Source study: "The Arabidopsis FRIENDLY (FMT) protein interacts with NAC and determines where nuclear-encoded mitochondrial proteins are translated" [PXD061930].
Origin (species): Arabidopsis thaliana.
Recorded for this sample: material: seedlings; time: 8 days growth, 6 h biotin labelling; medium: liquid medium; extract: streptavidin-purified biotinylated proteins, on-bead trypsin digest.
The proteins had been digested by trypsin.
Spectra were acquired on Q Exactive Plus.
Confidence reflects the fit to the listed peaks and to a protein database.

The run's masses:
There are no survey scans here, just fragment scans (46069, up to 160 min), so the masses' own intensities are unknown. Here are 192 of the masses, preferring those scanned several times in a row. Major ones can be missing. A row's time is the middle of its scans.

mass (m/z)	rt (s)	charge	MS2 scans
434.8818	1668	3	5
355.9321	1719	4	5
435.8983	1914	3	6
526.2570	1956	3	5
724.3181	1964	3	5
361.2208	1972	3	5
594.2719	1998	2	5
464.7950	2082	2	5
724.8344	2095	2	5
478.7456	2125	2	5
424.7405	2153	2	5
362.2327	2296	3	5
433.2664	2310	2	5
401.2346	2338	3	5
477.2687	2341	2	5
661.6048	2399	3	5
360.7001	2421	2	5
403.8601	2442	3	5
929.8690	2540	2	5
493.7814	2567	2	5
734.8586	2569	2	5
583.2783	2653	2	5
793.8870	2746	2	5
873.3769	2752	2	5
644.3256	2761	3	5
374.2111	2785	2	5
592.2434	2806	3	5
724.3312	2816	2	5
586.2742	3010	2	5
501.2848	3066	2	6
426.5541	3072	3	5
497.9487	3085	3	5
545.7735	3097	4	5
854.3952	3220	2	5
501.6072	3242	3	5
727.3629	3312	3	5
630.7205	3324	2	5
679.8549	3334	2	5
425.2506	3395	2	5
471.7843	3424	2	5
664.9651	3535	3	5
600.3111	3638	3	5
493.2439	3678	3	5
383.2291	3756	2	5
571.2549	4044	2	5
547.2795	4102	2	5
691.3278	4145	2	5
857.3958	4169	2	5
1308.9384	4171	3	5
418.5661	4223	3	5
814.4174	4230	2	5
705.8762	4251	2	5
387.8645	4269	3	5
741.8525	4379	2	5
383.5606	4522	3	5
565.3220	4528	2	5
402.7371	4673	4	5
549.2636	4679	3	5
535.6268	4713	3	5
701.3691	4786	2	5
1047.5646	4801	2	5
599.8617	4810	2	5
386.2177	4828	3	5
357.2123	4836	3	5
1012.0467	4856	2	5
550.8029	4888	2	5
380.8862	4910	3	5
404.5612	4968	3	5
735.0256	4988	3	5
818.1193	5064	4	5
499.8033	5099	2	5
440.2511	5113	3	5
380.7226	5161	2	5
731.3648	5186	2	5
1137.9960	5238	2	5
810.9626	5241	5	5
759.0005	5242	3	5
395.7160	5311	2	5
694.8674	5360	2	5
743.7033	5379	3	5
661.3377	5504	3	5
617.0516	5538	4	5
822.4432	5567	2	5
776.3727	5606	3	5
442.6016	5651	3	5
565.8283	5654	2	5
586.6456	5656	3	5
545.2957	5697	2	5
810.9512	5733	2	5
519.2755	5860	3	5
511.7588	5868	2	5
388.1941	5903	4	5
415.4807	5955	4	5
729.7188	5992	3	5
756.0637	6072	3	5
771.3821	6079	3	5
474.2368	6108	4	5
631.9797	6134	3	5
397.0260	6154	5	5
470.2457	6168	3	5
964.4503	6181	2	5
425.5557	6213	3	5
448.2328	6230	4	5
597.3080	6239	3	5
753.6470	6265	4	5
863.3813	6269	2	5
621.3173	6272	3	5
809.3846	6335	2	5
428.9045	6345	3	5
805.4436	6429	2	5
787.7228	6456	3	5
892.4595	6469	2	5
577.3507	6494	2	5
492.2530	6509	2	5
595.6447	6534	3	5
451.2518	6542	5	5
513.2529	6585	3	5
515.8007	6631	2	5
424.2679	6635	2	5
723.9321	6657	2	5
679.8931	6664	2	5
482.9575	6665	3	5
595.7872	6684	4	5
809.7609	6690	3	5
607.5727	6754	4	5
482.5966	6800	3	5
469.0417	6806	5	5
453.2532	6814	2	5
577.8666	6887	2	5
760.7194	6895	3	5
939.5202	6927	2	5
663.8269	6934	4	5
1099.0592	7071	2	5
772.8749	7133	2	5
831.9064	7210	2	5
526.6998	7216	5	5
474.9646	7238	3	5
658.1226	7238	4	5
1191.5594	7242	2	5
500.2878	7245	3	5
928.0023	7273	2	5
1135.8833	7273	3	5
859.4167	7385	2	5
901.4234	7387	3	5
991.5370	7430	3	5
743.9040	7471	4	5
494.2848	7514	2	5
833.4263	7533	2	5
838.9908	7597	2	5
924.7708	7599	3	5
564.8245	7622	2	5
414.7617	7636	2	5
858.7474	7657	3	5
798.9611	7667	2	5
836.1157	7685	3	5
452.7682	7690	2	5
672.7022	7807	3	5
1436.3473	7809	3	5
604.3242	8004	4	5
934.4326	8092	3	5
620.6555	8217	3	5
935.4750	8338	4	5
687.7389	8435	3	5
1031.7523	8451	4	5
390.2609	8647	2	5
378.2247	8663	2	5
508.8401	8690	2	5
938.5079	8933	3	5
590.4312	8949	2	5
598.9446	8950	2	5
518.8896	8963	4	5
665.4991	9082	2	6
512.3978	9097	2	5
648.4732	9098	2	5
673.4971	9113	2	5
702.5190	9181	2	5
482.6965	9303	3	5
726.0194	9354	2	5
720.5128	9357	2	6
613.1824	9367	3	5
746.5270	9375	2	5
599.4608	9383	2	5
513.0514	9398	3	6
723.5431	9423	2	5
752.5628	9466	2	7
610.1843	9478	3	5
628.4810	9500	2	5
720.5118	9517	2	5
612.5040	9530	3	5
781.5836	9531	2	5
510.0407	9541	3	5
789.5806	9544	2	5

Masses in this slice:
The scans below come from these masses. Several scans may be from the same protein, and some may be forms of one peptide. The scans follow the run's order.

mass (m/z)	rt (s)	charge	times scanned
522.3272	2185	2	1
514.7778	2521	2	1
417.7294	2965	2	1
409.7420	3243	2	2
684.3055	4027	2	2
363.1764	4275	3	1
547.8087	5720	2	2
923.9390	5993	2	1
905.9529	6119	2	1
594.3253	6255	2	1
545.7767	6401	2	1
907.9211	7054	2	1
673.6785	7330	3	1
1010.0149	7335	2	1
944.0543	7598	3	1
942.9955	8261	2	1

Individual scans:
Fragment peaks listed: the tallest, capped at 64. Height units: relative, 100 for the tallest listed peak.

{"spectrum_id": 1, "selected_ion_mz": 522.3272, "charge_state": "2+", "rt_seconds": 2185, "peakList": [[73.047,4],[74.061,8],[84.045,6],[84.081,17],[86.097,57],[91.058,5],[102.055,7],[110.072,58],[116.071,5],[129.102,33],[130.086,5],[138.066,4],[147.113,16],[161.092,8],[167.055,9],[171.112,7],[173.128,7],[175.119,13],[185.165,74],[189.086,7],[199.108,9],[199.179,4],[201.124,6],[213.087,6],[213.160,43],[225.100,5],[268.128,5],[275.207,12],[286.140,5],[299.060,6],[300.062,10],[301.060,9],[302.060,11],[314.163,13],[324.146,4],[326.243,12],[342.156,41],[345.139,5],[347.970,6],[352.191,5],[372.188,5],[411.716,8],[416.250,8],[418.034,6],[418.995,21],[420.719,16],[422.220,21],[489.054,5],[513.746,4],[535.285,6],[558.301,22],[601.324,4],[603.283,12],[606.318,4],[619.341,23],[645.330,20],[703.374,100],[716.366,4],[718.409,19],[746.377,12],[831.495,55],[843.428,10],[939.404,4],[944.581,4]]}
Peak annotations: a2 at 185.165, imm L/I at 86.097, y7 at 831.495, b2 at 213.160, y1-H2O at 129.102, y5 at 619.341, y6 at 718.409, imm K-NH3 at 84.081, y1 at 147.113, y2 at 275.207, b3 at 326.243, y7 2+ at 416.250, imm T at 74.061, imm Q-NH3 at 84.045, y1-NH3 at 130.086, internal QDK at 372.188, internal TQD at 345.139, y5-H2O at 601.324, y8 at 944.581
Best hit: VILVTQDKK
Est. probability: 99%
Other contenders: nothing close

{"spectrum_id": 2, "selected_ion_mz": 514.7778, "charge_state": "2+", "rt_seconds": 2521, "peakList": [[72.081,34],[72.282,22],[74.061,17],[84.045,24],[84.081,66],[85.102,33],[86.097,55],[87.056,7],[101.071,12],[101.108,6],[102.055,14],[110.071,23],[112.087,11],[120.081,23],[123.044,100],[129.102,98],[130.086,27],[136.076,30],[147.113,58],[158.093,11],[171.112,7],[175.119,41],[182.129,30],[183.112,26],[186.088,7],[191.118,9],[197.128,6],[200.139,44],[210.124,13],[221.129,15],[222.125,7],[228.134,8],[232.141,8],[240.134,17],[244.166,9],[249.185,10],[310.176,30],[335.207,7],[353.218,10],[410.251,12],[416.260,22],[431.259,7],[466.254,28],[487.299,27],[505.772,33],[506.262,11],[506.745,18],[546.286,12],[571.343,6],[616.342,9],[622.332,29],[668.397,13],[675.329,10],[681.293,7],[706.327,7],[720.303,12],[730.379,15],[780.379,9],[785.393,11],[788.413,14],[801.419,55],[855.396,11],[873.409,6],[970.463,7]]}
Peak annotations: y8 at 801.419, imm L/I at 86.097, a2 at 200.139, y1 at 175.119, imm V at 72.081, prec-H2O 2+ at 505.772, y5 at 487.299, imm E-H2O at 84.045, y4 at 416.260, y7 at 730.379, imm E at 102.055, b2-H2O at 210.124, a1 at 101.071, prec-NH3 2+ at 506.262, imm R-NH3 at 112.087, y1-NH3 at 158.093, y6 at 616.342, b2 at 228.134, imm N at 87.056
Best hit: QVANEAGALR
Est. probability: 99%
Other contenders: nothing close

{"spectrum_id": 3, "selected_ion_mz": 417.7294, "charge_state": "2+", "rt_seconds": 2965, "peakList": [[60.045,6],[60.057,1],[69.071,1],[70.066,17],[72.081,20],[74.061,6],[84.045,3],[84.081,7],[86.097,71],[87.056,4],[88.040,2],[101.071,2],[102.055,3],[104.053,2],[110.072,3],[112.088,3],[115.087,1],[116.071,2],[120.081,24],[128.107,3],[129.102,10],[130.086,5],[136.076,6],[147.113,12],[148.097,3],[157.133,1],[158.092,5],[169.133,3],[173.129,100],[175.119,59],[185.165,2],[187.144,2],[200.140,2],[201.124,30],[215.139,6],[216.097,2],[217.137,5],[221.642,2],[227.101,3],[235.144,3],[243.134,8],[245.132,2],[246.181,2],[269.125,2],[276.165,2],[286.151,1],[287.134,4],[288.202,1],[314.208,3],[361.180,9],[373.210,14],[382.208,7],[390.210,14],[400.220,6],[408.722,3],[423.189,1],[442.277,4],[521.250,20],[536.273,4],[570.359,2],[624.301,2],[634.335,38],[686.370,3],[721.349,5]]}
Peak annotations: a2 at 173.129, imm L/I at 86.097, y1 at 175.119, y5 at 634.335, b2 at 201.124, y4 at 521.250, y3 at 390.210, a1 at 60.045, y1-NH3 at 158.092, internal LM-CO at 217.137, imm Q-NH3 at 84.045, b3 at 314.208, imm R-NH3 at 112.088, prec-H2O 2+ at 408.722, imm Q at 101.071, imm M at 104.053, internal LM at 245.132, internal SQ at 216.097, y2-NH3 at 286.151
Best hit: SILMSQR
Est. probability: 95%
Other contenders: nothing close

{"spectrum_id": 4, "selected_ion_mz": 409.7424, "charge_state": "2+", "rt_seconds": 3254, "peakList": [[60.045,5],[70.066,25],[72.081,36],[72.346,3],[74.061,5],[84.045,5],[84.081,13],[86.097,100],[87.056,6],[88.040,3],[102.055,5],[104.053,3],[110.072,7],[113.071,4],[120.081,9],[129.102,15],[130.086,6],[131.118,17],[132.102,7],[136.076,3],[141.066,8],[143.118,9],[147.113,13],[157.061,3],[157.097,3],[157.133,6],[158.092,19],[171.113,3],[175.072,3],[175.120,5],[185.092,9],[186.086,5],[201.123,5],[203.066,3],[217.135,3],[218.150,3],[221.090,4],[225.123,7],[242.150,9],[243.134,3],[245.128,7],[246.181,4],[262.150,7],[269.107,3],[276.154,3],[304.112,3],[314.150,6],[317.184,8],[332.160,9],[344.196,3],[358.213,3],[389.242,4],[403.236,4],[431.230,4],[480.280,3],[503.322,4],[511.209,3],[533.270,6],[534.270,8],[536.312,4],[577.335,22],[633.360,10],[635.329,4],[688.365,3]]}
Peak annotations: imm L/I at 86.097, imm V at 72.081, imm P at 70.066, y5 at 577.335, y1-H2O at 129.102, y1 at 147.113, imm K-NH3 at 84.081, internal PSF at 332.160, imm F at 120.081, internal PS at 185.092, b2 at 242.150, b2-NH3 at 225.123, y1-NH3 at 130.086, internal PSF-H2O at 314.150, imm Q-NH3 at 84.045, imm S at 60.045, y2 at 246.181, internal PSFV at 431.230, y6-NH3 at 688.365, y4 at 480.280, internal PS-CO at 157.097, y6-H2O 2+ at 344.196
Best hit: IQPSFVK
Est. probability: 85%
Other contenders: nothing close

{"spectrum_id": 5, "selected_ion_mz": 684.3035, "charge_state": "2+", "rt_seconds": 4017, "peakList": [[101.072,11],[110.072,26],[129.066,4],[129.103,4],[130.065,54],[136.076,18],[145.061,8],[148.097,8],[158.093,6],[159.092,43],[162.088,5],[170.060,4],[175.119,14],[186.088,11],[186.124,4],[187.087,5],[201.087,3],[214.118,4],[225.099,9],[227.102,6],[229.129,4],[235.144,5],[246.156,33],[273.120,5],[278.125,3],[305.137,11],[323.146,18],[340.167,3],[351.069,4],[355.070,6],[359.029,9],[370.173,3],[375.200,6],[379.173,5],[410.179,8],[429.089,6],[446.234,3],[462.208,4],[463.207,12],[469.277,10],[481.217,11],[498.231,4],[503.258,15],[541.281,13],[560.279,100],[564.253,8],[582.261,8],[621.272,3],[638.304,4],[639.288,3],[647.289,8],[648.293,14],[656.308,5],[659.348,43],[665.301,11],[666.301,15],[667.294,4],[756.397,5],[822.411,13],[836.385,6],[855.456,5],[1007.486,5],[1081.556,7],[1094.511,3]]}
Peak annotations: none
Best hit: unassigned

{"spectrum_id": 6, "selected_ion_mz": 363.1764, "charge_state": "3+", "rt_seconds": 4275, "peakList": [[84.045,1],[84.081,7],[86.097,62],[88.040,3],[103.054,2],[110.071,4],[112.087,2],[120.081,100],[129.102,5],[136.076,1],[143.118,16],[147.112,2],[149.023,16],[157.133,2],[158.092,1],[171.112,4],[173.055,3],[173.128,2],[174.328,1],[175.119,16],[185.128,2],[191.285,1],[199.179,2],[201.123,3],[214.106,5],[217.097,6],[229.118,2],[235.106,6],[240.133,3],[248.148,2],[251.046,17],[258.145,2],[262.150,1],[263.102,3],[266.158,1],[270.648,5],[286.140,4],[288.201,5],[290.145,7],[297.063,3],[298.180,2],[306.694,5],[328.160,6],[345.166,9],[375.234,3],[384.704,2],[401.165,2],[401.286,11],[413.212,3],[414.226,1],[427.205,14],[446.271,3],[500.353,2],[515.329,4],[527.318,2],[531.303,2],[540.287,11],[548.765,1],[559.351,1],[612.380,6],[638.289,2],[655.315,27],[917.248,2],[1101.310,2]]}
Peak annotations: imm F at 120.081, imm L/I at 86.097, y5 at 655.315, y1 at 175.119, internal GI-CO at 143.118, y3 at 427.205, y4 at 540.287, y2 at 290.145, y5 2+ at 328.160, a2 at 235.106, y4 2+ at 270.648, y3 2+ at 214.106, imm H at 110.071, internal GI at 171.112, internal DGI at 286.140, internal ID-CO at 201.123, b2 at 263.102, internal DG at 173.055, imm D at 88.040, y7 2+ at 413.212, y5-NH3 at 638.289, internal DGID at 401.165, imm R-NH3 at 112.087, y6 2+ at 384.704, internal ID at 229.118, y1-NH3 at 158.092
Best hit: FDGIDLHDR
Est. probability: 99%
Other contenders: nothing close
Another precursor seems to contribute: KTPSILALSR/3 at m/z 362.56, with y2 at 262.150, y3 at 375.234, y4 at 446.271, b5 at 527.318, y5 at 559.351

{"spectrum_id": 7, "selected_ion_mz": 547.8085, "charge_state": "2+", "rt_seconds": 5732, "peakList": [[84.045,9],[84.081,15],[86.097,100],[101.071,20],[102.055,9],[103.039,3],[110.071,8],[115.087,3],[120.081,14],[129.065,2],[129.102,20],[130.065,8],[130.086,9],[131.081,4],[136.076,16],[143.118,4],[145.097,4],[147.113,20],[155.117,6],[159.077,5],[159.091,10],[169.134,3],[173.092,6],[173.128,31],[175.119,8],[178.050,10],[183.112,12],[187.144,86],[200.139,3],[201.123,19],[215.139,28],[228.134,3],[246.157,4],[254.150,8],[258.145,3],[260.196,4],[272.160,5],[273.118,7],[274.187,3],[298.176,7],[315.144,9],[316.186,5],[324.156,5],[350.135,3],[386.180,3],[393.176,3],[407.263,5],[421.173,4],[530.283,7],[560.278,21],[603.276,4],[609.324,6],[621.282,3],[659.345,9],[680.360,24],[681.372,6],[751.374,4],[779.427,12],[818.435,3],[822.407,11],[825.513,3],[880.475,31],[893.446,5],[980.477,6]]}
Peak annotations: imm L/I at 86.097, a2 at 187.144, y8 at 880.475, internal TV-CO at 173.128, b2 at 215.139, y6 at 680.360, y1-H2O at 129.102, y1 at 147.113, internal TV at 201.123, imm K-NH3 at 84.081, imm F at 120.081, y7 at 779.427, internal TV-H2O at 183.112, y1-NH3 at 130.086, internal TVA-H2O at 254.150, b3-H2O at 298.176, y5 at 609.324, b3 at 316.186, internal AS at 159.077, internal TVA at 272.160, y3 at 407.263, internal ASDF at 421.173, y2 at 260.196, internal AS-CO at 131.081, internal SDF at 350.135, internal VAS at 258.145
Best hit: TLTVASDFIK
Est. probability: 99%
Other contenders: nothing close

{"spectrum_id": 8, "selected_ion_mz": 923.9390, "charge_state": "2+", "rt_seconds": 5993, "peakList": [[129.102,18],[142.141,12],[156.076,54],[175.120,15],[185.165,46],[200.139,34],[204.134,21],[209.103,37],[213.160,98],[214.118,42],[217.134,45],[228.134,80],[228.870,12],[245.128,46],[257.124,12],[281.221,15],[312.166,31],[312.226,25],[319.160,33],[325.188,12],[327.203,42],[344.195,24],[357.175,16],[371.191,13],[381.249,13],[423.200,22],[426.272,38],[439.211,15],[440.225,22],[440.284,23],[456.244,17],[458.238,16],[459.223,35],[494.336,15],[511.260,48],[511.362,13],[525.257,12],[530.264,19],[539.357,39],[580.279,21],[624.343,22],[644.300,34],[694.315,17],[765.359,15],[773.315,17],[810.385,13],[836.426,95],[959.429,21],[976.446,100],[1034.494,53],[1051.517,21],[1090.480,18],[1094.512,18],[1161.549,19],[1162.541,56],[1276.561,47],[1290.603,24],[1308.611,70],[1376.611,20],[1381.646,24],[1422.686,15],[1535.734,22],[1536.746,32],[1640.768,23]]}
Peak annotations: y9 at 976.446, b2 at 228.134, y12 at 1276.561, internal PFVD at 459.223, a2 at 200.139, internal PFVDAN at 644.300, y3 at 319.160, internal PFV at 344.195, b13 at 1381.646, y2 at 204.134, y5 at 580.279, y9-NH3 at 959.429, y11 at 1161.549, internal PFVDA at 530.264, y1-H2O at 129.102, y10 at 1090.480, y6 at 694.315, internal NPFV at 458.238, y7 at 765.359, y15 2+ at 810.385, b3 at 325.188
Best hit: INPFVDANPNANNFN[+0.9840]GK
Est. probability: 98%
Other contenders: nothing close

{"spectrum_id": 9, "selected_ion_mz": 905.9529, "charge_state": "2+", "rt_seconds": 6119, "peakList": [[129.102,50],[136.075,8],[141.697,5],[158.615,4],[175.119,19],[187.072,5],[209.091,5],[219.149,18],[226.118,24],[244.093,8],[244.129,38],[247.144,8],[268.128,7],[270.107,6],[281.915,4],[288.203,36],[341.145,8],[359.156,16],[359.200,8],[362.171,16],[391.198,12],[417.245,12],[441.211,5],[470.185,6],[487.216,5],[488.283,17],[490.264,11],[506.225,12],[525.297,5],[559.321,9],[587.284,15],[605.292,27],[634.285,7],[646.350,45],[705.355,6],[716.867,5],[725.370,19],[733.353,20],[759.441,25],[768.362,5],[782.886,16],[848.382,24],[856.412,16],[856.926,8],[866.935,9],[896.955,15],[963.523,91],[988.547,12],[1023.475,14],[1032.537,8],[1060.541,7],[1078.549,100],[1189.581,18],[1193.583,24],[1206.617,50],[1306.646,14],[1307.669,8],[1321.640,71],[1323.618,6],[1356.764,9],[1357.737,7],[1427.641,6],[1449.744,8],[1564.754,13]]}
Peak annotations: none
Best hit: unassigned

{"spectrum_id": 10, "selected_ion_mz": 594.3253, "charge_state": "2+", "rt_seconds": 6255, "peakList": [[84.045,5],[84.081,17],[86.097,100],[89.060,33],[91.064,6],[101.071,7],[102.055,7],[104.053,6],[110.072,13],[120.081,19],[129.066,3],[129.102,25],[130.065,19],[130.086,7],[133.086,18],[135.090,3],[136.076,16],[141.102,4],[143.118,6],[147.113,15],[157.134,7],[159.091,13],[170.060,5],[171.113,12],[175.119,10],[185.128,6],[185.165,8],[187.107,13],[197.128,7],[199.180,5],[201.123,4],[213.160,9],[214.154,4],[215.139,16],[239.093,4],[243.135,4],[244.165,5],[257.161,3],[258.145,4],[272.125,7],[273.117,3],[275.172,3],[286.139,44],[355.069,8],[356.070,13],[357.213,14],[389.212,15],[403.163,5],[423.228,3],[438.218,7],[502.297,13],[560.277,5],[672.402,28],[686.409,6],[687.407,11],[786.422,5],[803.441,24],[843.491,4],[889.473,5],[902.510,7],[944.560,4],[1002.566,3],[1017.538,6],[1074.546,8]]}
Peak annotations: imm L/I at 86.097, b3 at 286.139, y6 at 672.402, y1-H2O at 129.102, y7 at 803.441, imm K-NH3 at 84.081, y1 at 147.113, y3 at 389.212, y4 at 502.297, b2 at 171.113, y1-NH3 at 130.086, imm Q at 101.071, y8 at 902.510, internal GDV at 272.125, a2 at 143.118, y9 at 1017.538, imm M at 104.053, imm Q-NH3 at 84.045, internal GDVM at 403.163, y7-NH3 at 786.422, a3 at 258.145, y2 at 275.172, y2-H2O at 257.161
Best hit: LGDVMGILNQK
Est. probability: 99%
Other contenders: nothing close

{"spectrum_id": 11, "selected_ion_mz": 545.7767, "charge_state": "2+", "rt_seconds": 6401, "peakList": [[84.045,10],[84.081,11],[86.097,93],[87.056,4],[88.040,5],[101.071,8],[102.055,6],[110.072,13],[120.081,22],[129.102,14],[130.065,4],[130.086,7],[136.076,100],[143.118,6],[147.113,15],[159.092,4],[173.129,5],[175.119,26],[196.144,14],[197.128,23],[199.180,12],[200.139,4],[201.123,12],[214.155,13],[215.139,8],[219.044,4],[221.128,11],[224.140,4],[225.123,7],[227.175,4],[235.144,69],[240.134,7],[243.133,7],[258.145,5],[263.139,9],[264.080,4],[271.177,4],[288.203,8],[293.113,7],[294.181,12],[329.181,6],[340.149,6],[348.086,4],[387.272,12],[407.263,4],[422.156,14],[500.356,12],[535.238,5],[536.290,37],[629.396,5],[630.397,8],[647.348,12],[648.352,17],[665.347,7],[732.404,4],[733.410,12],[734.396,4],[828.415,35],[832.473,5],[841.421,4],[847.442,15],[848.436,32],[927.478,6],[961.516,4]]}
Peak annotations: imm Y at 136.076, imm L/I at 86.097, a2 at 235.144, y6 at 828.415, imm F at 120.081, y1 at 147.113, y1-H2O at 129.102, internal YEE at 422.156, y5-H2O at 647.348, y2 at 294.181, imm K-NH3 at 84.081, imm E-H2O at 84.045, b2 at 263.139, internal EL-CO at 215.139, y5 at 665.347, internal EL at 243.133, internal YE at 293.113, internal EL-H2O at 225.123, y1-NH3 at 130.086, y7 at 927.478, imm E at 102.055, internal YEEL at 535.238, y3 at 407.263
Best hit: YVYEELFK
Est. probability: 99%
Other contenders: nothing close

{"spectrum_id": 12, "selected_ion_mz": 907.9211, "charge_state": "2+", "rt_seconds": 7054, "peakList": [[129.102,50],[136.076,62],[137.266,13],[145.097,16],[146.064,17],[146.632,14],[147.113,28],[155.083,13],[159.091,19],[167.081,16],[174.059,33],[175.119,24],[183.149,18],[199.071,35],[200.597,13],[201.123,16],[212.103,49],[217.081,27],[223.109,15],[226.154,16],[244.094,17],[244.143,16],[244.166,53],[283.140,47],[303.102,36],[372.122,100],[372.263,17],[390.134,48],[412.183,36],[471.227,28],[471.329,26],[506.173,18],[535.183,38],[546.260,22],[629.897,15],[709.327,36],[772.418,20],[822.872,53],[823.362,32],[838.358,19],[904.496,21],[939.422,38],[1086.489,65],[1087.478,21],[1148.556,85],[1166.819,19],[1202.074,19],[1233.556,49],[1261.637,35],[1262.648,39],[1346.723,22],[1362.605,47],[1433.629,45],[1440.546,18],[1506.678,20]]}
Peak annotations: y9 at 1086.489, imm Y at 136.076, y14 2+ at 822.872, y10 at 1233.556, internal PNA at 283.140, y11 at 1362.605, y12 at 1433.629, y8 at 939.422, internal PNAE at 412.183, y6 at 709.327, y4-H2O at 471.227, y1 at 175.119, y5 at 546.260, y7 at 838.358
Best hit: GIPNAEFFTEYGEANR
Est. probability: 99%
Other contenders: nothing close

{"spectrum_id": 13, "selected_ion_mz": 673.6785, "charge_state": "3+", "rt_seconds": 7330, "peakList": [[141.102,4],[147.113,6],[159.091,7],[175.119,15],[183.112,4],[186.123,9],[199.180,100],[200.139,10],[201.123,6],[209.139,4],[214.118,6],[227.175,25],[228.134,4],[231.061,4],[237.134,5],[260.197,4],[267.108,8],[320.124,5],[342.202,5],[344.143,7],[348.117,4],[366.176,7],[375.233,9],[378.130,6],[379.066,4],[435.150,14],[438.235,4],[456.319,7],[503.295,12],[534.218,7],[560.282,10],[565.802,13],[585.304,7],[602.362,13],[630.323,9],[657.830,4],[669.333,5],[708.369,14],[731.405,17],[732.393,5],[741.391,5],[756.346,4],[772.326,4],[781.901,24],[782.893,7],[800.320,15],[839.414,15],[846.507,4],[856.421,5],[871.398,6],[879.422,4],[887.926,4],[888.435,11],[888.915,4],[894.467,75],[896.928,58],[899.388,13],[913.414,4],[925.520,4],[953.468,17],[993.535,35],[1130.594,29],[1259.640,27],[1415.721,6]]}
Peak annotations: a2 at 199.180, y7 at 894.467, y15 2+ at 896.928, y8 at 993.535, y9 at 1130.594, y10 at 1259.640, b2 at 227.175, y13 2+ at 781.901, y6 at 731.405, y16 2+ at 953.468, y1 at 175.119, y14 2+ at 839.414, internal DDFG at 435.150, y12 2+ at 708.369, y5 at 602.362, y9 2+ at 565.802, y4 at 503.295, internal VQ-CO at 200.139, y10 2+ at 630.323, y3 at 375.233, internal EH at 267.108, internal VEH at 366.176, internal LDD at 344.143, internal DDF at 378.130, y12 at 1415.721, internal SL at 201.123, b3 at 342.202, internal HV at 237.134, internal DFG at 320.124, internal DD at 231.061, internal HV-CO at 209.139, internal VQ at 228.134, y15-H2O 2+ at 887.926, internal SL-H2O at 183.112
Best hit: LLDDFGVEHVYEVQSLR
Est. probability: 99%
Other contenders: nothing close

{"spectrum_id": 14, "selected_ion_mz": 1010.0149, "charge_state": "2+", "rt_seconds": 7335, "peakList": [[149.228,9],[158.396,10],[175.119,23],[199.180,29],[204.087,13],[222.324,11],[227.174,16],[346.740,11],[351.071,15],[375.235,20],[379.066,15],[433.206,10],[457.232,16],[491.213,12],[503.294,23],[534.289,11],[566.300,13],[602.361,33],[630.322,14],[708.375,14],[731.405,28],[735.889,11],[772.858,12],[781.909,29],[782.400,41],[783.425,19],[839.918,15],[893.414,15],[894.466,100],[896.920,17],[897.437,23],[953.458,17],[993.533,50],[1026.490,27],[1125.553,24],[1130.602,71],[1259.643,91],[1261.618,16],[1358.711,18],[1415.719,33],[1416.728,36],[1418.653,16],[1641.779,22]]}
Same neutral mass as scan 13, at another charge and at about the same time. Shared peaks include that scan's y9, y10, y10 2+, y12, y12 2+, y13 2+, y15 2+ and y16 2+.
Peak annotations: y7 at 894.466, y10 at 1259.643, y9 at 1130.602, y8 at 993.533, y12 isotope at 1416.728, y5 at 602.361, y12 at 1415.719, a2 at 199.180, y13 2+ at 781.909, y6 at 731.405, b9 at 1026.490, b10 at 1125.553, y4 at 503.294, y1 at 175.119, y3 at 375.235, y11 at 1358.711, y16 2+ at 953.458, y15 2+ at 896.920, b2 at 227.174, b4 at 457.232, y12 2+ at 708.375, y10 2+ at 630.322, internal LDDF at 491.213, internal FGVE at 433.206
Best hit: LLDDFGVEHVYEVQSLR
Est. probability: 99%
Other contenders: nothing close

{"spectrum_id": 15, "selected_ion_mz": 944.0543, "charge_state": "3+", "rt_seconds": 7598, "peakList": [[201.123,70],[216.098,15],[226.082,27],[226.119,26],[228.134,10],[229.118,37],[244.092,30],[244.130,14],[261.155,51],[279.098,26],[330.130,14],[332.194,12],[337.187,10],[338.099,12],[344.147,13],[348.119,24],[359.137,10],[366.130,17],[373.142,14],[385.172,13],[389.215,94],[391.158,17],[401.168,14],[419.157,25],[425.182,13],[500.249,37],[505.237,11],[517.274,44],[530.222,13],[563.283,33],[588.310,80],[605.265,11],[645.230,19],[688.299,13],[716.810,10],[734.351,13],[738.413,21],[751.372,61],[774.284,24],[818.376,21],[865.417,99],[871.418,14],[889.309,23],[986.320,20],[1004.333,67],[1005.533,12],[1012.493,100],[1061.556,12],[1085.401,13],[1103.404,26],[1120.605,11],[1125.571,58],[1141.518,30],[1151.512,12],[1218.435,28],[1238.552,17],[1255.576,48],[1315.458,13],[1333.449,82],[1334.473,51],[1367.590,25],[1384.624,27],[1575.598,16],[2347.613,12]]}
Peak annotations: y9 at 1012.493, y8 at 865.417, y4 at 389.215, b12 at 1333.449, y6 at 588.310, a2 at 201.123, b9 at 1004.333, y7 at 751.372, y2 at 261.155, y11 at 1255.576, y5 at 517.274, b2 at 229.118, y5-NH3 at 500.249, internal EN at 244.092, y10 at 1141.518, b11 at 1218.435, y12 at 1384.624, internal EN-H2O at 226.082, b10 at 1103.404, y12-NH3 at 1367.590, b7 at 774.284, b8 at 889.309, b9-H2O at 986.320, b6 at 645.230, y11-NH3 at 1238.552, b14 at 1575.598, internal EN-CO at 216.098, y2-NH3 at 244.130, internal DDV at 330.130, b4 at 401.168, internal DDI at 344.147, internal FNY at 425.182, b12-H2O at 1315.458, b10-H2O at 1085.401, y7-NH3 at 734.351, y3 at 332.194
Best hit: VEGDEDEDDVDDIENEFNYAQGANK
Est. probability: 99%
Other contenders: nothing close

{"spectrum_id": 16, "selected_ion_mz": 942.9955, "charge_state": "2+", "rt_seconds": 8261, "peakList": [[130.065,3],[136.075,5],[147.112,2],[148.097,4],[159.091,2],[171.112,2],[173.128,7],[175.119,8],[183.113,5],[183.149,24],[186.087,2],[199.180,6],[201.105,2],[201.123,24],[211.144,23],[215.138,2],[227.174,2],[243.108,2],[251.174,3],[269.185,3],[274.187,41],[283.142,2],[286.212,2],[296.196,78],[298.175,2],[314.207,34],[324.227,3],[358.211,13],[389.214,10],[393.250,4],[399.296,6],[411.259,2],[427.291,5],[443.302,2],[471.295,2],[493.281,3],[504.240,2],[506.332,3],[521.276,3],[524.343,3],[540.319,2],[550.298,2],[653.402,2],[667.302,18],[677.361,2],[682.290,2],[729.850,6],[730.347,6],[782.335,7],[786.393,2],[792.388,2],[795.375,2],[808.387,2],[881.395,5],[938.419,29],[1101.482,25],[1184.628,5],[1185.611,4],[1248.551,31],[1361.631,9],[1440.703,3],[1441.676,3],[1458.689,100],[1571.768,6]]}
Peak annotations: y12 at 1458.689, b3-H2O at 296.196, y2 at 274.187, b3 at 314.207, y10 at 1248.551, y8 at 938.419, y9 at 1101.482, b2 at 201.123, internal LP-CO at 183.149, internal LP at 211.144, y5 at 667.302, internal PIF at 358.211, y3 at 389.214, y11 at 1361.631, y1 at 175.119, y6 at 782.335, a2 at 173.128, y12 2+ isotope at 730.347, a4 at 399.296, y12 2+ at 729.850, y13 at 1571.768, internal IL-CO at 199.180, imm Y at 136.075, b2-H2O at 183.113, b4 at 427.291, y7 at 881.395, b5 at 524.343, internal PIFY at 521.276, internal ILP at 324.227, b5-H2O at 506.332, internal SILP at 411.259, a3 at 286.212, internal LPIF at 471.295, y13 2+ at 786.393, internal IL at 227.174, internal PIFYGV at 677.361, y4 at 504.240
Best hit: ISILPIFYGVDYDDVR
Est. probability: 99%
Other contenders: nothing close

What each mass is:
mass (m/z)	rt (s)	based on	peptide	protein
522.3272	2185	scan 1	VILVTQDKK	Disease resistance protein (TIR-NBS class) (Q9M0Q0)
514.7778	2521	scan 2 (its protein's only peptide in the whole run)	QVANEAGALR	XI-I (rests on one peptide)
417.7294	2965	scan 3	SILMSQR	CESA1
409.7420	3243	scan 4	IQPSFVK	CESA1 (or a close relative)
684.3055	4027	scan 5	no label	-
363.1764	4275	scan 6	FDGIDLHDR	CESA1 (or a close relative)
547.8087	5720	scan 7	TLTVASDFIK	Disease resistance protein (TIR-NBS class) (Q9M0Q0)
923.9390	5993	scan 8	INPFVDANPNANNFN[+0.9840]GK	CESA1
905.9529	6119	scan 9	no label	-
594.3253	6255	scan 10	LGDVMGILNQK	At4g17560
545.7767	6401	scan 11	YVYEELFK	Disease resistance protein (TIR-NBS class) (Q9M0Q0)
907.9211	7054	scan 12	GIPNAEFFTEYGEANR	MPK15
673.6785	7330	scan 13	LLDDFGVEHVYEVQSLR	Disease resistance protein (TIR-NBS class) (Q9M0Q0)
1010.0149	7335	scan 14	LLDDFGVEHVYEVQSLR	Disease resistance protein (TIR-NBS class) (Q9M0Q0)
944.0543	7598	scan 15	VEGDEDEDDVDDIENEFNYAQGANK	CESA1
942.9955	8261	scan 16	ISILPIFYGVDYDDVR	Disease resistance protein (TIR-NBS class) (Q9M0Q0)

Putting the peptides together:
- Scans 1, 7, 11, 13, 14 and 16: 5 peptides of Disease resistance protein (TIR-NBS class) (At4g09420, Q9M0Q0). These scans cover residues 96-111, 245-252, 295-304 and 341-366 of its 457 residues.
- Scans 3, 4, 6, 8 and 15: 5 peptides of Cellulose synthase A catalytic subunit 1 [UDP-forming] (CESA1, O48946). These scans cover residues 97-121, 444-450, 597-605, 710-716 and 1061-1077 of its 1081 residues. 2 of the peptides could also come from a close relative.